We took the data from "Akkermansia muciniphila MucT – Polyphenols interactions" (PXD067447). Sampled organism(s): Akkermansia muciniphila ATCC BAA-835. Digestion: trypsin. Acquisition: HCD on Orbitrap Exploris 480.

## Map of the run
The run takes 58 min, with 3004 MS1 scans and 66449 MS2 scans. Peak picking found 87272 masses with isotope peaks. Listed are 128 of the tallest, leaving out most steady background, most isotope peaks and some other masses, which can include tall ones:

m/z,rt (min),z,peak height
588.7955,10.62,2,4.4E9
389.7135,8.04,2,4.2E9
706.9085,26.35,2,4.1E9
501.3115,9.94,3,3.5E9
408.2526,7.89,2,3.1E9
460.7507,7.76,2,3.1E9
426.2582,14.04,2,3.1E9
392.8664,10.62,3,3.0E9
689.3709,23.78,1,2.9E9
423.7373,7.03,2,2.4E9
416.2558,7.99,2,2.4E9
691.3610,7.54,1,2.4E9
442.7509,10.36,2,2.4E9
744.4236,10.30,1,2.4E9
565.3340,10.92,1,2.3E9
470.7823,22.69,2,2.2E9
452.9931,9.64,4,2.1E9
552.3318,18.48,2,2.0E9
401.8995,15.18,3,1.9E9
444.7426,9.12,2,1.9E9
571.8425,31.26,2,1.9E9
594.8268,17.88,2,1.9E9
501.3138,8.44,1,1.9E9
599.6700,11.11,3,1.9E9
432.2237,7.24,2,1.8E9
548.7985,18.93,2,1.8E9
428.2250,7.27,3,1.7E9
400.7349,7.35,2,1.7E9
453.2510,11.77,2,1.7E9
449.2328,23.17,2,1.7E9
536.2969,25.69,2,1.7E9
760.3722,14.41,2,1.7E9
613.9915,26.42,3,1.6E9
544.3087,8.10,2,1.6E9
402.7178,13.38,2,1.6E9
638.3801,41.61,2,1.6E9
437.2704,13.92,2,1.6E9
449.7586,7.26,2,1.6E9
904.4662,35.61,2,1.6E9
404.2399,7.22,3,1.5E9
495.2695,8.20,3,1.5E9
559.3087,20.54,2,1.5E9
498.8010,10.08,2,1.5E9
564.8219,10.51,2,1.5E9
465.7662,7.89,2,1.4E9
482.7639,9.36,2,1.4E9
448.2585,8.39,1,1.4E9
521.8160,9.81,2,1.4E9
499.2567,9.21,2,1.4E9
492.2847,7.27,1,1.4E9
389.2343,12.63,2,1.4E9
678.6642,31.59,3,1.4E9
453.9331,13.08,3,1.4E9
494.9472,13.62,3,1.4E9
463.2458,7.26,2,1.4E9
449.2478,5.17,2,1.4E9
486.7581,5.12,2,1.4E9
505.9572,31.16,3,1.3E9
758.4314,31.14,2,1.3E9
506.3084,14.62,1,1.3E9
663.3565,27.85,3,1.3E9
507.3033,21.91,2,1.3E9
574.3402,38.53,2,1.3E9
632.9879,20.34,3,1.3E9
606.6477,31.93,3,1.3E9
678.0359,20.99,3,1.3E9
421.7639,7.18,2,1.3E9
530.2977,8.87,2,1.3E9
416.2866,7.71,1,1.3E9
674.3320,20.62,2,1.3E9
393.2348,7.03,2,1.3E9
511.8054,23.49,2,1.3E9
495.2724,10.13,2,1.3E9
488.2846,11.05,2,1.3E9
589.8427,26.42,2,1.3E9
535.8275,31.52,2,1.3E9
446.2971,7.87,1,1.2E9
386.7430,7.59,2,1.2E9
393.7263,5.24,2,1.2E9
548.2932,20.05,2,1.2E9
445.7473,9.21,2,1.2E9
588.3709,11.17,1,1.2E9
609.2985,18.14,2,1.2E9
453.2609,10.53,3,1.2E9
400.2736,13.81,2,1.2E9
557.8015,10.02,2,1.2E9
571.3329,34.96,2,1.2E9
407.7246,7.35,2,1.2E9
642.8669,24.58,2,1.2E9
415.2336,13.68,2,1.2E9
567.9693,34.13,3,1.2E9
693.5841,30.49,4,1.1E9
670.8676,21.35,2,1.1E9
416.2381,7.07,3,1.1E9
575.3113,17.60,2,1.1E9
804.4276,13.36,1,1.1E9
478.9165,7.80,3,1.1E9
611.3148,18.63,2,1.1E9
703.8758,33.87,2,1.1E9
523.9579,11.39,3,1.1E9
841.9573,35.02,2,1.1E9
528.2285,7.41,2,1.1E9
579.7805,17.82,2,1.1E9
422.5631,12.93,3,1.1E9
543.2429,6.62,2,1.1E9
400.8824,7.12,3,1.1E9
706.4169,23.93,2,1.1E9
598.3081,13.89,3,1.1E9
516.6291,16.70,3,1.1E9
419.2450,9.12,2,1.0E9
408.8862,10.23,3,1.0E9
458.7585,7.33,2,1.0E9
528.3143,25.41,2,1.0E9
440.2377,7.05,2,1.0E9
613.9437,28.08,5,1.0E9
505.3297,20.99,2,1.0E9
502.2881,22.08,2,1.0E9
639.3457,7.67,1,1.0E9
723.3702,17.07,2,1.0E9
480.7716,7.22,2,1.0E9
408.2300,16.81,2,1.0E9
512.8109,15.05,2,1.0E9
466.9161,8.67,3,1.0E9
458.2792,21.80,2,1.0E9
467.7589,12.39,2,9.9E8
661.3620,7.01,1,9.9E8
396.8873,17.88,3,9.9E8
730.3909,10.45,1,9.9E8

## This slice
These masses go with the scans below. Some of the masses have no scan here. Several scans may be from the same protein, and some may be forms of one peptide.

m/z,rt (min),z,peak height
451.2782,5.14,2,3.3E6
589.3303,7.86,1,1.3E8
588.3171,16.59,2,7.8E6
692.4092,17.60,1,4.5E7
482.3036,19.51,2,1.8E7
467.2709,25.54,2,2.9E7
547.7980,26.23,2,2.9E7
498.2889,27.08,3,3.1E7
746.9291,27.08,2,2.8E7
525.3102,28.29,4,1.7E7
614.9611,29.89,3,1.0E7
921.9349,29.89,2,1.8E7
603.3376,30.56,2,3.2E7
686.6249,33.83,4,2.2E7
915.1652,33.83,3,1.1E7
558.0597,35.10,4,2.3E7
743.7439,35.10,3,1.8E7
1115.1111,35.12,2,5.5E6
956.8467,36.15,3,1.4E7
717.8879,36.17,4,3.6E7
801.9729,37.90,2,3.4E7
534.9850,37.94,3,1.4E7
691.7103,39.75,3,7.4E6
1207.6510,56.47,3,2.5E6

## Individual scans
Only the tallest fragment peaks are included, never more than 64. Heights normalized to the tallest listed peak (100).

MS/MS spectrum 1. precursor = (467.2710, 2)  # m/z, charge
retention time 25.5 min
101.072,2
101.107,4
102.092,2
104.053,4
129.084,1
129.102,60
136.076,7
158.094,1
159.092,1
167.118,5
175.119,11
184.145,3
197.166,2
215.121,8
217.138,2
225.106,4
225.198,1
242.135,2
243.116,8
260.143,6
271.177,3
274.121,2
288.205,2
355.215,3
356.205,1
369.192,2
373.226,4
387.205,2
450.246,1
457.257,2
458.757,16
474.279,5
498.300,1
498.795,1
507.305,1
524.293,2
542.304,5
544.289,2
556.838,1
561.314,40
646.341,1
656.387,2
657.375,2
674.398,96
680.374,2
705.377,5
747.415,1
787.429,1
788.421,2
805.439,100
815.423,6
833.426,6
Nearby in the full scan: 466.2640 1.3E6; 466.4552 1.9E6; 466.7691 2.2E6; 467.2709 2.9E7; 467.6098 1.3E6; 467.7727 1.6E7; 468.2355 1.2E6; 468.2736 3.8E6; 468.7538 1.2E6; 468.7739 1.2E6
Peak annotations: 175.119 y1 +R, 288.205 y2 +L, 474.279 y3 +W, 561.314 y4 +S, 674.398 y5 +I, 805.439 y6 +M, 260.143 b2 +KM, 373.226 b3 +I, 646.341 b5 +SW, 158.094 y1-NH3, 271.177 y2-NH3, 457.257 y3-NH3, 544.289 y4-NH3, 656.387 y5-H2O, 657.375 y5-NH3, 787.429 y6-H2O, 788.421 y6-NH3, 242.135 b2-H2O, 243.116 b2-NH3, 355.215 b3-H2O, 356.205 b3-NH3, 101.107 a1, 458.757 precursor-NH3 2+, 274.121 int(SW), 369.192 int(ISW-H2O), 387.205 int(ISW), 104.053 M immonium, 159.092 W immonium
Sequence: KMISWLR [99%]

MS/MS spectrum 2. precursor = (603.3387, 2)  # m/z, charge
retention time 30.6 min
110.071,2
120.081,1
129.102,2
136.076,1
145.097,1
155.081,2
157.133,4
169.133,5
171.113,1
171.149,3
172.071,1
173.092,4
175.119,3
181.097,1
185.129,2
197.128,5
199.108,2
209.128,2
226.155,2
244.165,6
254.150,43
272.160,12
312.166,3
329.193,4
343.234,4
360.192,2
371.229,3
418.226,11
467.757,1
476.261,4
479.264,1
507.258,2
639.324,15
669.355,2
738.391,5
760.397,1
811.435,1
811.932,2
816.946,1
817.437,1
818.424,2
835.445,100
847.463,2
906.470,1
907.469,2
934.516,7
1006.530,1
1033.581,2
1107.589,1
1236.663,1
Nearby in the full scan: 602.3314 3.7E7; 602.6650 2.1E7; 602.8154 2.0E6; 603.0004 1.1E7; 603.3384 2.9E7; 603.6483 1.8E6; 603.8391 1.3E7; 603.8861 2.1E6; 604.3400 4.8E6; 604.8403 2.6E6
Peak annotations: 175.119 y1 +R, 329.193 y3 +PG, 476.261 y4 +F, 639.324 y5 +Y, 738.391 y6 +V, 835.445 y7 +P, 418.226 y7 2+, 934.516 y8 +V, 467.757 y8 2+, 1033.581 y9 +V, 173.092 b2 +AT, 272.160 b3 +V, 371.229 b4 +V, 312.166 y3-NH3, 818.424 y7-NH3, 155.081 b2-H2O, 254.150 b3-H2O, 145.097 a2, 244.165 a3, 343.234 a4, 169.133 int(VP-CO), 197.128 int(VP), 360.192 int(PVY), 507.258 int(PVYF), 120.081 F immonium, 136.076 Y immonium
Sequence: ATVVPVYFPGR [99%]

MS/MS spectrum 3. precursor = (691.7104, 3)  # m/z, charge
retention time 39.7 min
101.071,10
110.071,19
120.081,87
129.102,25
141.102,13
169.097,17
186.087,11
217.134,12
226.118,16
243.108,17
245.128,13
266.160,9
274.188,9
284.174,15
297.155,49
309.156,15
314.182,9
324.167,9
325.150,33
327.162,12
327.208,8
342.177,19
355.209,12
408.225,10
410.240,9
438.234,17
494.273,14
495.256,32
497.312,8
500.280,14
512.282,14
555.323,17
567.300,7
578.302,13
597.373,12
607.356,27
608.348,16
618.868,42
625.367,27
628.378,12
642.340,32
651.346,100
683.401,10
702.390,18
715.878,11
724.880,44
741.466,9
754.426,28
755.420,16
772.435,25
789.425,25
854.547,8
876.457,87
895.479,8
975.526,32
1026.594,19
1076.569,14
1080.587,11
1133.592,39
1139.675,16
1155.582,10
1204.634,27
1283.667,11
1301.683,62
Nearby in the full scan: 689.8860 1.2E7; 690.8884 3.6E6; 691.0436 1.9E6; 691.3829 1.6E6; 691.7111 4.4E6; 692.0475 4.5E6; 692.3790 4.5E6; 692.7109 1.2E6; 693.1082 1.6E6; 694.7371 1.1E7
Peak annotations: 284.174 y2 +HK, 355.209 y3 +A, 555.323 y5 +SL, 702.390 y6 +F, 789.425 y7 +S, 876.457 y8 +S, 975.526 y9 +V, 1076.569 y10 +T, 1133.592 y11 +G, 567.300 y11 2+, 1204.634 y12 +A, 1301.683 y13 +P, 651.346 y13 2+, 724.880 y14 2+ +F, 186.087 b2 +QG, 243.108 b3 +G, 342.177 b4 +V, 512.282 b6 +LG, 625.367 b7 +I, 772.435 b8 +F, 129.102 y1-H2O, 266.160 y2-H2O, 1283.667 y13-H2O, 642.340 y13-H2O 2+, 715.878 y14-H2O 2+, 324.167 b4-H2O, 325.150 b4-NH3, 438.234 b5-NH3, 494.273 b6-H2O, 495.256 b6-NH3, 607.356 b7-H2O, 754.426 b8-H2O, 1080.587 b12-H2O, 101.071 a1, 314.182 a4, 597.373 a7, 141.102 int(PA-CO), 169.097 int(PA), 217.134 int(FP-CO), 226.118 int(PAG), 245.128 int(FP), 110.071 H immonium, 120.081 F immonium
Sequence: QGGVLGIFPAGTVSSFSLAHK [99%]

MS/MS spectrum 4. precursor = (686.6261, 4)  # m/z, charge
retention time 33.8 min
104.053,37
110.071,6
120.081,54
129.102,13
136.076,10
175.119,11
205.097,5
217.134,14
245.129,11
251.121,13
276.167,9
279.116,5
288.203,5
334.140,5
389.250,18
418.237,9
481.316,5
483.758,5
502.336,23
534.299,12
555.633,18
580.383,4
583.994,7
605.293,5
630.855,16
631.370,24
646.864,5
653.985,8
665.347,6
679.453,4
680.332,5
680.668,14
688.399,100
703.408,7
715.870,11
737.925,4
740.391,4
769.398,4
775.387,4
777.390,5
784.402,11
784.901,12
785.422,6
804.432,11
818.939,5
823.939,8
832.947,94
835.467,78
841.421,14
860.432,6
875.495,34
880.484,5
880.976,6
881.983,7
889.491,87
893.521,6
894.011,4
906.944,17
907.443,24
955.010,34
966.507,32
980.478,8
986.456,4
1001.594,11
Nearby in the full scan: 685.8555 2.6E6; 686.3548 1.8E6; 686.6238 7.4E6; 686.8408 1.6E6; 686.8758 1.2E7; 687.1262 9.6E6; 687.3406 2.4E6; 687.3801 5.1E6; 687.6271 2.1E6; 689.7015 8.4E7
Peak annotations: 175.119 y1 +R, 276.167 y2 +T, 389.250 y3 +L, 502.336 y4 +L, 631.370 y5 +E, 688.399 y6 +G, 835.467 y7 +F, 418.237 y7 2+, 966.507 y8 +M, 483.758 y8 2+, 481.316 b5, 580.383 b6 +V, 679.453 b7 +V, 1001.594 b10 +ANH, 646.864 b13 2+ +PHG, 703.408 b14 2+ +L, 804.432 b16 2+ +SD, 832.947 b17 2+ +G, 555.633 b17 3+, 889.491 b18 2+ +I, 955.010 b19 2+ +M, 737.925 b15-H2O 2+, 823.939 b17-H2O 2+, 880.484 b18-H2O 2+, 880.976 b18-NH3 2+, 205.097 int(FG), 251.121 int(MF-CO), 279.116 int(MF), 334.140 int(FGE), 104.053 M immonium, 110.071 H immonium, 120.081 F immonium
Sequence: KGPVVVVANHPHGLSDGIMFGELLTR [99%]

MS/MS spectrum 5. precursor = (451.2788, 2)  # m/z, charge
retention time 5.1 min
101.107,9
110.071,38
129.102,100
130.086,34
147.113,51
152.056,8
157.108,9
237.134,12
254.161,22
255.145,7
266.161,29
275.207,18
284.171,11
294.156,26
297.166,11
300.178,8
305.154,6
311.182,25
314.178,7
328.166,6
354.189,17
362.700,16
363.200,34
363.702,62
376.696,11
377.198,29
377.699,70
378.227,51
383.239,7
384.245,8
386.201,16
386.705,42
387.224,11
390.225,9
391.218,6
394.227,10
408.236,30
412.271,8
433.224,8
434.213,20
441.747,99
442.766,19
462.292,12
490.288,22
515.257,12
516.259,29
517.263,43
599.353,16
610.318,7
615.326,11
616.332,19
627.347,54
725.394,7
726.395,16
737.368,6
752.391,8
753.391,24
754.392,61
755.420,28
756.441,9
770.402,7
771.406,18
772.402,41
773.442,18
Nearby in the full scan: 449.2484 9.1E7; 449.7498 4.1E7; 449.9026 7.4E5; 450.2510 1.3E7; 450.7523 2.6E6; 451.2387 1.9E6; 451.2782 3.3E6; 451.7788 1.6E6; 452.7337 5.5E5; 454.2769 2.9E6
Peak annotations: 147.113 y1 +K, 275.207 y2 +K, 412.271 y3 +H, 254.161 b2 +RP, 391.218 b3 +H, 490.288 b4 +V, 627.347 b5 +H, 314.178 b5 2+, 378.227 b6 2+ +K, 129.102 y1-H2O, 130.086 y1-NH3, 237.134 b2-NH3, 610.318 b5-NH3, 462.292 a4, 599.353 a5, 442.766 precursor-NH3 2+, 101.107 K immonium, 110.071 H immonium
Sequence: RPHVHKK [99%]

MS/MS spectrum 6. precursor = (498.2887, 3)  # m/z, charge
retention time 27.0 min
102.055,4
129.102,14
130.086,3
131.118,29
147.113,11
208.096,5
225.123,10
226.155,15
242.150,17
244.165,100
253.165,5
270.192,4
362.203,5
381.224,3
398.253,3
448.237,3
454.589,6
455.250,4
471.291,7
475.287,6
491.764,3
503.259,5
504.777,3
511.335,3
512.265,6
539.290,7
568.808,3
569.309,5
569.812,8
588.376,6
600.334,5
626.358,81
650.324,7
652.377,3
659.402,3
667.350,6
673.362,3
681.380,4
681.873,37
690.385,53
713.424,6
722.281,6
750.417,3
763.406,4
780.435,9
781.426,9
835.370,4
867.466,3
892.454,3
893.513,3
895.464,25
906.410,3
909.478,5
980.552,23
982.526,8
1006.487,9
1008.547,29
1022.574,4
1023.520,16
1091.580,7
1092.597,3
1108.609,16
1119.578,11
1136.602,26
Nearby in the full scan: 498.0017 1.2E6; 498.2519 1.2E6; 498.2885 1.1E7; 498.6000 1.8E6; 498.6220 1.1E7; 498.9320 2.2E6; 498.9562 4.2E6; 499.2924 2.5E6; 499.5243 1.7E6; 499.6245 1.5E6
Peak annotations: 147.113 y1 +K, 244.165 y2 +P, 471.291 y4 +NI, 600.334 y5 +E, 713.424 y6 +L, 982.526 y9 +PGD, 491.764 y9 2+, 569.812 y10 2+ +R, 626.358 y11 2+ +L, 690.385 y12 2+ +Q, 242.150 b2 +LQ, 511.335 b4 +LR, 780.435 b7 +PGD, 893.513 b8 +L, 1022.574 b9 +E, 1136.602 b10 +N, 568.808 b10 2+, 129.102 y1-H2O, 130.086 y1-NH3, 226.155 y2-H2O, 867.466 y8-H2O, 681.380 y12-H2O 2+, 681.873 y12-NH3 2+, 225.123 b2-NH3, 763.406 b7-NH3, 1119.578 b10-NH3, 1108.609 a10, 270.192 int(LR), 398.253 int(QLR), 102.055 E immonium
Sequence: LQLRPGDLENIPK [99%]

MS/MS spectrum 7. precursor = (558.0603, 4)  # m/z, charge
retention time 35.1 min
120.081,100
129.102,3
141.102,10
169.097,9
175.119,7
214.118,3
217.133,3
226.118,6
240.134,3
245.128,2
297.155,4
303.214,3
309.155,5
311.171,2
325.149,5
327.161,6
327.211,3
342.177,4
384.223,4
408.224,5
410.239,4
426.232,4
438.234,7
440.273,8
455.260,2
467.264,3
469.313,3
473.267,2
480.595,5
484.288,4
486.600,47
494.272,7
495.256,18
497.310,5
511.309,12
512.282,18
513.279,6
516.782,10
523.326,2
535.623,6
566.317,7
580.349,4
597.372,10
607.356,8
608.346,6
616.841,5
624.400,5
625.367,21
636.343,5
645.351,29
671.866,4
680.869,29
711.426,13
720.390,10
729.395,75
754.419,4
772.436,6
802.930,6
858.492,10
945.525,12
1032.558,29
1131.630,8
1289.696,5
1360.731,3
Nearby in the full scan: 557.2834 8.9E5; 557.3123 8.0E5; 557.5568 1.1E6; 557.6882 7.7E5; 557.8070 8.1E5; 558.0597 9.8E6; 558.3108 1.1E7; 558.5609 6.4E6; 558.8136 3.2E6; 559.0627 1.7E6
Relative to scan 3, the neutral mass is about 156.10 Da heavier. The peaks in common include scan 3's b4, b6, b7 and b8. Moved by the same mass: that scan's y2 to 440.273 (y3 here), y3 to 511.309 (y4 here), y5 to 711.426 (y6 here), y6 to 858.492 (y7 here), y7 to 945.525 (y8 here).
Peak annotations: 175.119 y1 +R, 303.214 y2 +K, 440.273 y3 +H, 511.309 y4 +A, 624.400 y5 +L, 711.426 y6 +S, 858.492 y7 +F, 945.525 y8 +S, 473.267 y8 2+, 1032.558 y9 +S, 516.782 y9 2+, 1131.630 y10 +V, 566.317 y10 2+, 616.841 y11 2+ +T, 1289.696 y12 +G, 645.351 y12 2+, 1360.731 y13 +A, 680.869 y13 2+, 729.395 y14 2+ +P, 486.600 y14 3+, 802.930 y15 2+ +F, 535.623 y15 3+, 342.177 b4, 455.260 b5 +L, 512.282 b6 +G, 625.367 b7 +I, 772.436 b8 +F, 636.343 y12-H2O 2+, 671.866 y13-H2O 2+, 720.390 y14-H2O 2+, 325.149 b4-NH3, 438.234 b5-NH3, 494.272 b6-H2O, 495.256 b6-NH3, 607.356 b7-H2O, 608.346 b7-NH3, 754.419 b8-H2O, 484.288 a6, 597.372 a7, 141.102 int(PA-CO), 169.097 int(PA), 214.118 int(GGV), 217.133 int(FP-CO), 226.118 int(PAG), 245.128 int(FP), 426.232 int(PAGTV), 120.081 F immonium
Sequence: QGGVLGIFPAGTVSSFSLAHKR [99%]

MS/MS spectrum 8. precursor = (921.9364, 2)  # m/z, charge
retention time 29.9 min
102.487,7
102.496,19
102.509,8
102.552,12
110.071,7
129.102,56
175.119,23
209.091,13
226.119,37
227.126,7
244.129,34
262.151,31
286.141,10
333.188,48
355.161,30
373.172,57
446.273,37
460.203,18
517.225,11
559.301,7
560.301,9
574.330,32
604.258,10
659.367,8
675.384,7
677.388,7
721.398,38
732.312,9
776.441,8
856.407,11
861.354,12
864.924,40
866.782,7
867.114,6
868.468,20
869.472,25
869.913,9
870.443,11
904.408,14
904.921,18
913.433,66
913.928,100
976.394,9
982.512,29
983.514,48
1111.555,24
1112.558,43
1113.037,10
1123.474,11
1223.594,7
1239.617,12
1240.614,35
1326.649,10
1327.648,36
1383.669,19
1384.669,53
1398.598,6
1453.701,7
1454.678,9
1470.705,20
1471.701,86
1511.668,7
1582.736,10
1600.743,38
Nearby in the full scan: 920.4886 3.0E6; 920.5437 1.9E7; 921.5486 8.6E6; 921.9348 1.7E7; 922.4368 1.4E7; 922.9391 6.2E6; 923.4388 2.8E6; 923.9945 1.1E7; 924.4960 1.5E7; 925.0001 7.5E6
Peak annotations: 175.119 y1 +R, 262.151 y2 +S, 333.188 y3 +A, 446.273 y4 +L, 574.330 y5 +Q, 721.398 y6 +F, 868.468 y7 +F, 982.512 y8 +N, 1111.555 y9 +E, 1239.617 y10 +Q, 1326.649 y11 +S, 1383.669 y12 +G, 1470.705 y13 +S, 244.129 b2 +DK, 373.172 b3 +E, 460.203 b4 +S, 517.225 b5 +G, 604.258 b6 +S, 732.312 b7 +Q, 861.354 b8 +E, 226.119 b2-H2O, 355.161 b3-H2O
Sequence: DKESGSQENFFQLASR [99%]

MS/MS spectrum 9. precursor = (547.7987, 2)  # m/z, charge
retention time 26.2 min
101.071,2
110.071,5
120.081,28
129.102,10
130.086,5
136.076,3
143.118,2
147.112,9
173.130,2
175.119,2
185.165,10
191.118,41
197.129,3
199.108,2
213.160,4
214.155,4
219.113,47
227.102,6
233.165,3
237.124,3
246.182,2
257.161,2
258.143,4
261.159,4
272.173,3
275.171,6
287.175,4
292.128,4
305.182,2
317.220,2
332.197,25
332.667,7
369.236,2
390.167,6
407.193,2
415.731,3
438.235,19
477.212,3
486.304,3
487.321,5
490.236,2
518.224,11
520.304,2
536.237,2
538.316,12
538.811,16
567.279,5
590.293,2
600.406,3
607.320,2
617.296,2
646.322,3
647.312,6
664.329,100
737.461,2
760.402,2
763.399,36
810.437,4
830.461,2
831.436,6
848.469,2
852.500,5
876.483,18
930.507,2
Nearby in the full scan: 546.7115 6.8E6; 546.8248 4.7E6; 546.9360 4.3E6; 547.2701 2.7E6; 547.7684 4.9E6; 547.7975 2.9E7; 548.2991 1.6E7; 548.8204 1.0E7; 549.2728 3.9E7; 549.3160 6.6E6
Peak annotations: 147.112 y1 +K, 275.171 y2 +Q, 438.235 y3 +Y, 567.279 y4 +E, 664.329 y5 +P, 332.667 y5 2+, 763.399 y6 +V, 876.483 y7 +I, 219.113 b2 +AF, 332.197 b3 +I, 129.102 y1-H2O, 130.086 y1-NH3, 257.161 y2-H2O, 258.143 y2-NH3, 646.322 y5-H2O, 191.118 a2, 185.165 int(IV-CO), 197.129 int(VP), 199.108 int(PE-CO), 213.160 int(IV), 227.102 int(PE), 233.165 int(FI-CO), 261.159 int(FI), 292.128 int(YQ), 390.167 int(PEY), 518.224 int(PEYQ), 101.071 Q immonium, 120.081 F immonium, 136.076 Y immonium
Sequence: AFIVPEYQK [99%]

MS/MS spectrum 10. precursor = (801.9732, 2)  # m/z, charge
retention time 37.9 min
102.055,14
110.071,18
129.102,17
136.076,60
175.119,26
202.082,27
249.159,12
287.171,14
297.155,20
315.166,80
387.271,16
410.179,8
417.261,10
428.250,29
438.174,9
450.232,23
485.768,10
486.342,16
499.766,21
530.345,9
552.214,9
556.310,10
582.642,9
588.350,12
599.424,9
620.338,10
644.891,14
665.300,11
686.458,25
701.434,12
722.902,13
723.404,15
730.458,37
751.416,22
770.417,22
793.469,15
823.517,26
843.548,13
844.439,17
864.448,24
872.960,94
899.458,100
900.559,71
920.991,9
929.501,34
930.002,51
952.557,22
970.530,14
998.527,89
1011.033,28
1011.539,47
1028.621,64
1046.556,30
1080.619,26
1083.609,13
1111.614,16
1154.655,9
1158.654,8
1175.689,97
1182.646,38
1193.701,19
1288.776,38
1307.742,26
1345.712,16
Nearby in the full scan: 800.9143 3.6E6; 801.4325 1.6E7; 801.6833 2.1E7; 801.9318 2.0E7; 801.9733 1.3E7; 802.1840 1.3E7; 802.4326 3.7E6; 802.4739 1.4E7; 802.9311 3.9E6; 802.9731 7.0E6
Peak annotations: 417.261 y3 +NRK, 530.345 y4 +I, 730.458 y6 +SL, 843.548 y7 +I, 900.559 y8 +G, 1028.621 y9 +Q, 1175.689 y10 +F, 588.350 y10 2+, 1288.776 y11 +L, 644.891 y11 2+, 701.434 y12 2+ +L, 202.082 b2 +NS, 315.166 b3 +L, 428.250 b4 +L, 129.102 y1-H2O, 1158.654 y10-NH3, 297.155 b3-H2O, 287.171 a3
Sequence: NSLLFQGISLINRK [99%]
Probably co-isolated: VRLTNGEEVIAYIGGEGHNLQEHSIVLVR/4 at m/z 801.43, with 175.119 y1, 387.271 y3, 486.342 y4, 599.424 y5, 686.458 y6, 770.417 b7, 823.517 y7, 899.458 b8, 952.557 y8, 998.527 b9, 1080.619 y9, 1111.614 b10, 1182.646 b11, 1193.701 y10, 1307.742 y11, 1345.712 b12

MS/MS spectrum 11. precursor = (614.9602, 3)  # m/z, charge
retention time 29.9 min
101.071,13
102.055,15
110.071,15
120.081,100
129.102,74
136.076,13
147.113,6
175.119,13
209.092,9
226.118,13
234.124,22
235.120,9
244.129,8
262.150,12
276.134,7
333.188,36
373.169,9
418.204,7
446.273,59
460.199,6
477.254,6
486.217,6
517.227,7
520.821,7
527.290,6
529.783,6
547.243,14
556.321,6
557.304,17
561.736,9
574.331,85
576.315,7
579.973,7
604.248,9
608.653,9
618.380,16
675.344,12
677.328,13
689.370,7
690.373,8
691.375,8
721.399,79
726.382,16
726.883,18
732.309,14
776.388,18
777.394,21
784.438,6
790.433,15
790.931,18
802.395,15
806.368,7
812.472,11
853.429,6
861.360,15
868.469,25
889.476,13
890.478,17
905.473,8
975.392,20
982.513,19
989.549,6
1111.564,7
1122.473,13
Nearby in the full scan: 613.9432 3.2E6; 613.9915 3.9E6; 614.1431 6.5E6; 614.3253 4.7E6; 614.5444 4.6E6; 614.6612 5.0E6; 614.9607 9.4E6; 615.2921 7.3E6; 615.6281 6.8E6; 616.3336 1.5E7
Same neutral mass as scan 8, in a different charge state and at about the same time. Shared peaks include that scan's y2, y3, y4, y5, y6, y7, y8 and y9.
Peak annotations: 175.119 y1 +R, 262.150 y2 +S, 333.188 y3 +A, 446.273 y4 +L, 574.331 y5 +Q, 721.399 y6 +F, 868.469 y7 +F, 982.513 y8 +N, 1111.564 y9 +E, 244.129 b2 +DK, 373.169 b3 +E, 460.199 b4 +S, 517.227 b5 +G, 604.248 b6 +S, 732.309 b7 +Q, 861.360 b8 +E, 975.392 b9 +N, 1122.473 b10 +F, 561.736 b10 2+, 556.321 y5-H2O, 557.304 y5-NH3, 226.118 b2-H2O, 276.134 int(FQ), 101.071 Q immonium, 102.055 E immonium, 120.081 F immonium
Sequence: DKESGSQENFFQLASR [99%]
Probably co-isolated: NFKAEVYVLTKEEGGR/3 at m/z 613.99, with 418.204 y4, 547.243 y5, 675.344 y6, 776.388 y7, 889.476 y8

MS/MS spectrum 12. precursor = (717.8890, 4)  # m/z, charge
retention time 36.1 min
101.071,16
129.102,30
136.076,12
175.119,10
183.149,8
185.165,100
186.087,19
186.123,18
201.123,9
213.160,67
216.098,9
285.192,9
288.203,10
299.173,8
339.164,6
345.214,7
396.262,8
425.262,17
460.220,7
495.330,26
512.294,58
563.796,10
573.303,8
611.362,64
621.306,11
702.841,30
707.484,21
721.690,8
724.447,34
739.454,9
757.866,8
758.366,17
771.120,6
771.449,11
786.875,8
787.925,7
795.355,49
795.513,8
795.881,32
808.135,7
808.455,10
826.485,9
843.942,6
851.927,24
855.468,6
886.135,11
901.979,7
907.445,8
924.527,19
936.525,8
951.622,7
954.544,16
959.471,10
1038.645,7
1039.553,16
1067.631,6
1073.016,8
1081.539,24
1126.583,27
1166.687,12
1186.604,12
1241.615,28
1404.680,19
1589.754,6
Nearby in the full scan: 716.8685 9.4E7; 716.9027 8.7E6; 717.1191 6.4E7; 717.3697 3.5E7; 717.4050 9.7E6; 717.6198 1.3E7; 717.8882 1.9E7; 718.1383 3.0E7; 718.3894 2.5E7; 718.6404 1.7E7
Peak annotations: 175.119 y1 +R, 288.203 y2 +L, 425.262 y3 +H, 512.294 y4 +S, 611.362 y5 +V, 724.447 y6 +I, 924.527 y8 +EA, 1039.553 y9 +D, 1126.583 y10 +S, 563.796 y10 2+, 1241.615 y11 +D, 621.306 y11 2+, 1404.680 y12 +Y, 702.841 y12 2+, 1589.754 y14 +GQ, 851.927 y15 2+ +L, 959.471 y17 2+ +SQ, 1081.539 y19 2+ +PF, 1186.604 y21 2+ +PI, 886.135 y24 3+ +VGK, 213.160 b2 +IV, 707.484 b7, 1038.645 b10 +PFS, 1166.687 b11 +Q, 757.866 y13-H2O 2+, 758.366 y13-NH3 2+, 786.875 y14-NH3 2+, 907.445 y16-NH3 2+, 1073.016 y19-NH3 2+, 185.165 a2, 186.087 int(GQ), 186.123 int(GK), 216.098 int(SQ), 285.192 int(VGK), 299.173 int(QLG), 396.262 int(GKPI), 460.220 int(PFSQ), 573.303 int(PFSQL), 101.071 Q immonium, 136.076 Y immonium
Sequence: IVVGKPIPFSQLGQYDSDEAIVSHLR [99%]

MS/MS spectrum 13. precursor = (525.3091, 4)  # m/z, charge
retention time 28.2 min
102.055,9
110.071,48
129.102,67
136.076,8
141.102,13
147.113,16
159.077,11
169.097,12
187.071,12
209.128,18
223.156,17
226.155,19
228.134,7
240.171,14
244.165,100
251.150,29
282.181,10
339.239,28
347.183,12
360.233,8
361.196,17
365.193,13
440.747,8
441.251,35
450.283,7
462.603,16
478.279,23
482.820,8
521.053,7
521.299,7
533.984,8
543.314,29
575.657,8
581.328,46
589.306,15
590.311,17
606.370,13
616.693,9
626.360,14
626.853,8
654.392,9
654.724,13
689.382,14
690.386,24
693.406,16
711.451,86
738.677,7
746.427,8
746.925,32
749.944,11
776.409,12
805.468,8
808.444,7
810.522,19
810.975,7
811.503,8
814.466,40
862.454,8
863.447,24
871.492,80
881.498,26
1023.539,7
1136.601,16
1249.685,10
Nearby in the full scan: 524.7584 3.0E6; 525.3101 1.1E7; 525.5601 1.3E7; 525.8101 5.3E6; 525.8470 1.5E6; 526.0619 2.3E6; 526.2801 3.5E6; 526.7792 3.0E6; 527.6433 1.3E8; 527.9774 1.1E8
Against scan 6, the neutral mass is about 605.36 Da heavier. Recurring here: that scan's y1, y2, y11 2+ and y12 2+. Moved by the same mass, divided by the ion's charge: scan 6's b10 2+ to 871.492 (b15 2+ here).
Peak annotations: 147.113 y1 +K, 244.165 y2 +P, 626.360 y11 2+, 690.386 y12 2+ +Q, 746.925 y13 2+ +L, 810.975 y14 2+ +K, 616.693 y16 3+ +NL, 654.392 y17 3+ +L, 251.150 b2 +HL, 365.193 b3 +N, 478.279 b4 +L, 606.370 b5 +K, 360.233 b6 2+ +L, 693.406 b12 2+, 462.603 b12 3+, 749.944 b13 2+ +L, 814.466 b14 2+ +E, 543.314 b14 3+, 871.492 b15 2+ +N, 581.328 b15 3+, 129.102 y1-H2O, 226.155 y2-H2O, 339.239 y3-H2O, 347.183 b3-H2O, 805.468 b14-H2O 2+, 223.156 a2, 450.283 a4, 521.053 precursor-NH3 4+, 228.134 int(LN), 102.055 E immonium, 110.071 H immonium, 521.299 precursor-NH3 4+ isotope, 654.724 y17 3+ isotope
Sequence: HLNLKLQLRPGDLENIPK [99%]

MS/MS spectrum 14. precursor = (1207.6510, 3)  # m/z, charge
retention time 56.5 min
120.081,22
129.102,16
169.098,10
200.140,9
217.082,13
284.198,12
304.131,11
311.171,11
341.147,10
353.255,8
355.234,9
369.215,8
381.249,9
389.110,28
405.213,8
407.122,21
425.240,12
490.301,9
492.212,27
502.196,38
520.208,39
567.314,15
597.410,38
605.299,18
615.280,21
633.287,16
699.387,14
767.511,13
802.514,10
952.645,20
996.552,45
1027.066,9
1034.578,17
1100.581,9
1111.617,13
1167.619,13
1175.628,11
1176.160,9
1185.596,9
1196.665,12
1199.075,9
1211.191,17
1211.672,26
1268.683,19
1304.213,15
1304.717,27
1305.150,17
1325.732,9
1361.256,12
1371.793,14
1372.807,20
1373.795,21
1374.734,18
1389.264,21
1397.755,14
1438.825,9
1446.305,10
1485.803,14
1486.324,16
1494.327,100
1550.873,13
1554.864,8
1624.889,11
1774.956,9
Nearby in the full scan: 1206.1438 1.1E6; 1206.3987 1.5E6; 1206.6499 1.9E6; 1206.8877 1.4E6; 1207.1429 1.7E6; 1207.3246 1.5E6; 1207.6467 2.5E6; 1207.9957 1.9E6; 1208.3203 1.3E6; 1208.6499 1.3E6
Peak annotations: 597.410 y5, 767.511 y7 +GI, 952.645 y9 +GK, 1325.732 y12 +EED, 1438.825 y13 +I, 1624.889 y15 +AD, 1111.617 y21 2+, 1211.191 y23 2+ +AQ, 1268.683 y24 2+ +D, 1304.213 y25 2+ +A, 1389.264 y27 2+ +GL, 1494.327 y29 2+ +PL, 1550.873 y30 2+ +L, 217.082 b2 +SE, 407.122 b4 +SC, 520.208 b5 +I, 633.287 b6 +L, 1485.803 y29-NH3 2+, 389.110 b4-H2O, 502.196 b5-H2O, 615.280 b6-H2O, 492.212 a5, 605.299 a6, 284.198 int(LGL), 304.131 int(SCI), 355.234 int(LGLA), 381.249 int(LPLG), 567.314 int(PLGLAD), 1304.717 y25 2+ isotope
Sequence: SESCILPLGLADAQGLSQLVADIEEDGKGIPVLLR via the M+1 peak [90%]

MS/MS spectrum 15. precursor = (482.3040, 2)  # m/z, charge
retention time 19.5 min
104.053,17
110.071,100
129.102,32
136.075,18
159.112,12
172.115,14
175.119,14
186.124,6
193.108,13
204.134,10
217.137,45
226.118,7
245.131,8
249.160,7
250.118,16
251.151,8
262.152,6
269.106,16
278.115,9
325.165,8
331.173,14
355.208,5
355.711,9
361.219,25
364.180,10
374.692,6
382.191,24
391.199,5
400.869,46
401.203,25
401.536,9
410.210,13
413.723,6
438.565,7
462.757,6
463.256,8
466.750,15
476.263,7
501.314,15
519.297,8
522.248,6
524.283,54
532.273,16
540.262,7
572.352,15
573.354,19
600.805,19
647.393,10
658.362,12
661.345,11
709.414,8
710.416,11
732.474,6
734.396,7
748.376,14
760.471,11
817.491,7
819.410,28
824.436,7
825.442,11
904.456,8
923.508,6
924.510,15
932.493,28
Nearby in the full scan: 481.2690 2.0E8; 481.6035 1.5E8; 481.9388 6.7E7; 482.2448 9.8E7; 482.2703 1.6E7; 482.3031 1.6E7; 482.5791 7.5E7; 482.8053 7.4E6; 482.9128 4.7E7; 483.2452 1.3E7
Peak annotations: 204.134 y2 +GK, 647.393 b5, 760.471 b6 +L, 817.491 b7 +G, 129.102 y1-H2O, 186.124 y2-H2O, 732.474 a6, 136.075 Y immonium
Sequence: LRTYLLGK [90%]
Probably co-isolated: KNYIVDHALNVR/3 at m/z 481.27, with 175.119 y1, 501.314 y4, 572.352 y5, 709.414 y6, 824.436 y7, 923.508 y8

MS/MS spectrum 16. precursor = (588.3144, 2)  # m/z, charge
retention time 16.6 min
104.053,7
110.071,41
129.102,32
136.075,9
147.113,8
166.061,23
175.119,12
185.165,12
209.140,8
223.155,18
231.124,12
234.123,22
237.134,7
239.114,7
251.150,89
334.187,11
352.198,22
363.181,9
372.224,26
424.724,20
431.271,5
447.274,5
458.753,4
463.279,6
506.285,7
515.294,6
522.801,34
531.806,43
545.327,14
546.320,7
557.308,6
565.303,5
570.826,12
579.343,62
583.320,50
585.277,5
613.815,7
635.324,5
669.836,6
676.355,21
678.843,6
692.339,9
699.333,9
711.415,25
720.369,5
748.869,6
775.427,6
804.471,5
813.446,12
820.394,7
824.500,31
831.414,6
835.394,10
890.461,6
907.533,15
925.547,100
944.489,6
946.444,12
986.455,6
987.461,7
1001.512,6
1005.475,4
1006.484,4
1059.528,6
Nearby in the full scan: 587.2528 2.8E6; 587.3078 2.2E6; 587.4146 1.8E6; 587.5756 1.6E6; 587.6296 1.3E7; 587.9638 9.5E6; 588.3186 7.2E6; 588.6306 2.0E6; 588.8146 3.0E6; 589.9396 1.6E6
Peak annotations: 175.119 y1 +R, 363.181 y3 +MG, 692.339 y6 +SLE, 424.724 y7 2+ +R, 813.446 b7, 944.489 b8 +M, 1001.512 b9 +G, 831.414 y7-NH3, 946.444 y8-NH3, 1059.528 y9-NH3, 185.165 a2, 104.053 M immonium
Sequence: VLDRSLEMGR [90%]
Probably co-isolated: KHVLDYDDVMNKQR/3 at m/z 587.63, with 431.271 y3, 676.355 y5, 775.427 y6, 986.455 b8, 1005.475 y8

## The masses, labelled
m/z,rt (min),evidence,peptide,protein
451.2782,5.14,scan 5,RPHVHKK,Phospholipid/glycerol acyltransferase (B2UPF3)
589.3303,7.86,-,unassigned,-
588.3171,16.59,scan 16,VLDRSLEMGR,Phospholipid/glycerol acyltransferase (B2UPF3)
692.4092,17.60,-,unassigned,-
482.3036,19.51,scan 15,LRTYLLGK,Phospholipid/glycerol acyltransferase (B2UPF3)
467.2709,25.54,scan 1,KMISWLR,Phospholipid/glycerol acyltransferase (B2UPF3)
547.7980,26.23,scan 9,AFIVPEYQK,Phospholipid/glycerol acyltransferase (B2UPF3)
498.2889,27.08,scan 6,LQLRPGDLENIPK,Phospholipid/glycerol acyltransferase (B2UPF3)
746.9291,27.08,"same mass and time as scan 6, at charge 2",LQLRPGDLENIPK,Phospholipid/glycerol acyltransferase (B2UPF3)
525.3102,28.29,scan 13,HLNLKLQLRPGDLENIPK,Phospholipid/glycerol acyltransferase (B2UPF3)
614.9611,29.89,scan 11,DKESGSQENFFQLASR,Phospholipid/glycerol acyltransferase (B2UPF3)
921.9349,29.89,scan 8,DKESGSQENFFQLASR,Phospholipid/glycerol acyltransferase (B2UPF3)
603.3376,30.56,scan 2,ATVVPVYFPGR,Phospholipid/glycerol acyltransferase (B2UPF3)
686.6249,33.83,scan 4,KGPVVVVANHPHGLSDGIMFGELLTR,Phospholipid/glycerol acyltransferase (B2UPF3)
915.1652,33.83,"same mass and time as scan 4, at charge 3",KGPVVVVANHPHGLSDGIMFGELLTR,Phospholipid/glycerol acyltransferase (B2UPF3)
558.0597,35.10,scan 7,QGGVLGIFPAGTVSSFSLAHKR,Phospholipid/glycerol acyltransferase (B2UPF3)
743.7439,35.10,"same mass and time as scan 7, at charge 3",QGGVLGIFPAGTVSSFSLAHKR,Phospholipid/glycerol acyltransferase (B2UPF3)
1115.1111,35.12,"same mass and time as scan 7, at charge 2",QGGVLGIFPAGTVSSFSLAHKR,Phospholipid/glycerol acyltransferase (B2UPF3)
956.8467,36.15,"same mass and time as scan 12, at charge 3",IVVGKPIPFSQLGQYDSDEAIVSHLR,Phospholipid/glycerol acyltransferase (B2UPF3)
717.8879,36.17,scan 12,IVVGKPIPFSQLGQYDSDEAIVSHLR,Phospholipid/glycerol acyltransferase (B2UPF3)
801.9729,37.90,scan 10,NSLLFQGISLINRK,Phospholipid/glycerol acyltransferase (B2UPF3)
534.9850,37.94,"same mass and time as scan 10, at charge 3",NSLLFQGISLINRK,Phospholipid/glycerol acyltransferase (B2UPF3)
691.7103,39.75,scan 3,QGGVLGIFPAGTVSSFSLAHK,Phospholipid/glycerol acyltransferase (B2UPF3)
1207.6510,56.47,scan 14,SESCILPLGLADAQGLSQLVADIEEDGKGIPVLLR via the M+1 peak,Phospholipid/glycerol acyltransferase (B2UPF3)

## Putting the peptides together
- Scans 1, 2, 3, 4, 5, 6, 7, 8, 9, 10, 11, 12, 13, 14, 15 and 16: 15 peptides of Phospholipid/glycerol acyltransferase (Amuc_0593, B2UPF3). These scans cover residues 49-108, 152-180, 199-223, 243-276, 283-289, 422-440 and 514-548 of its 613 residues.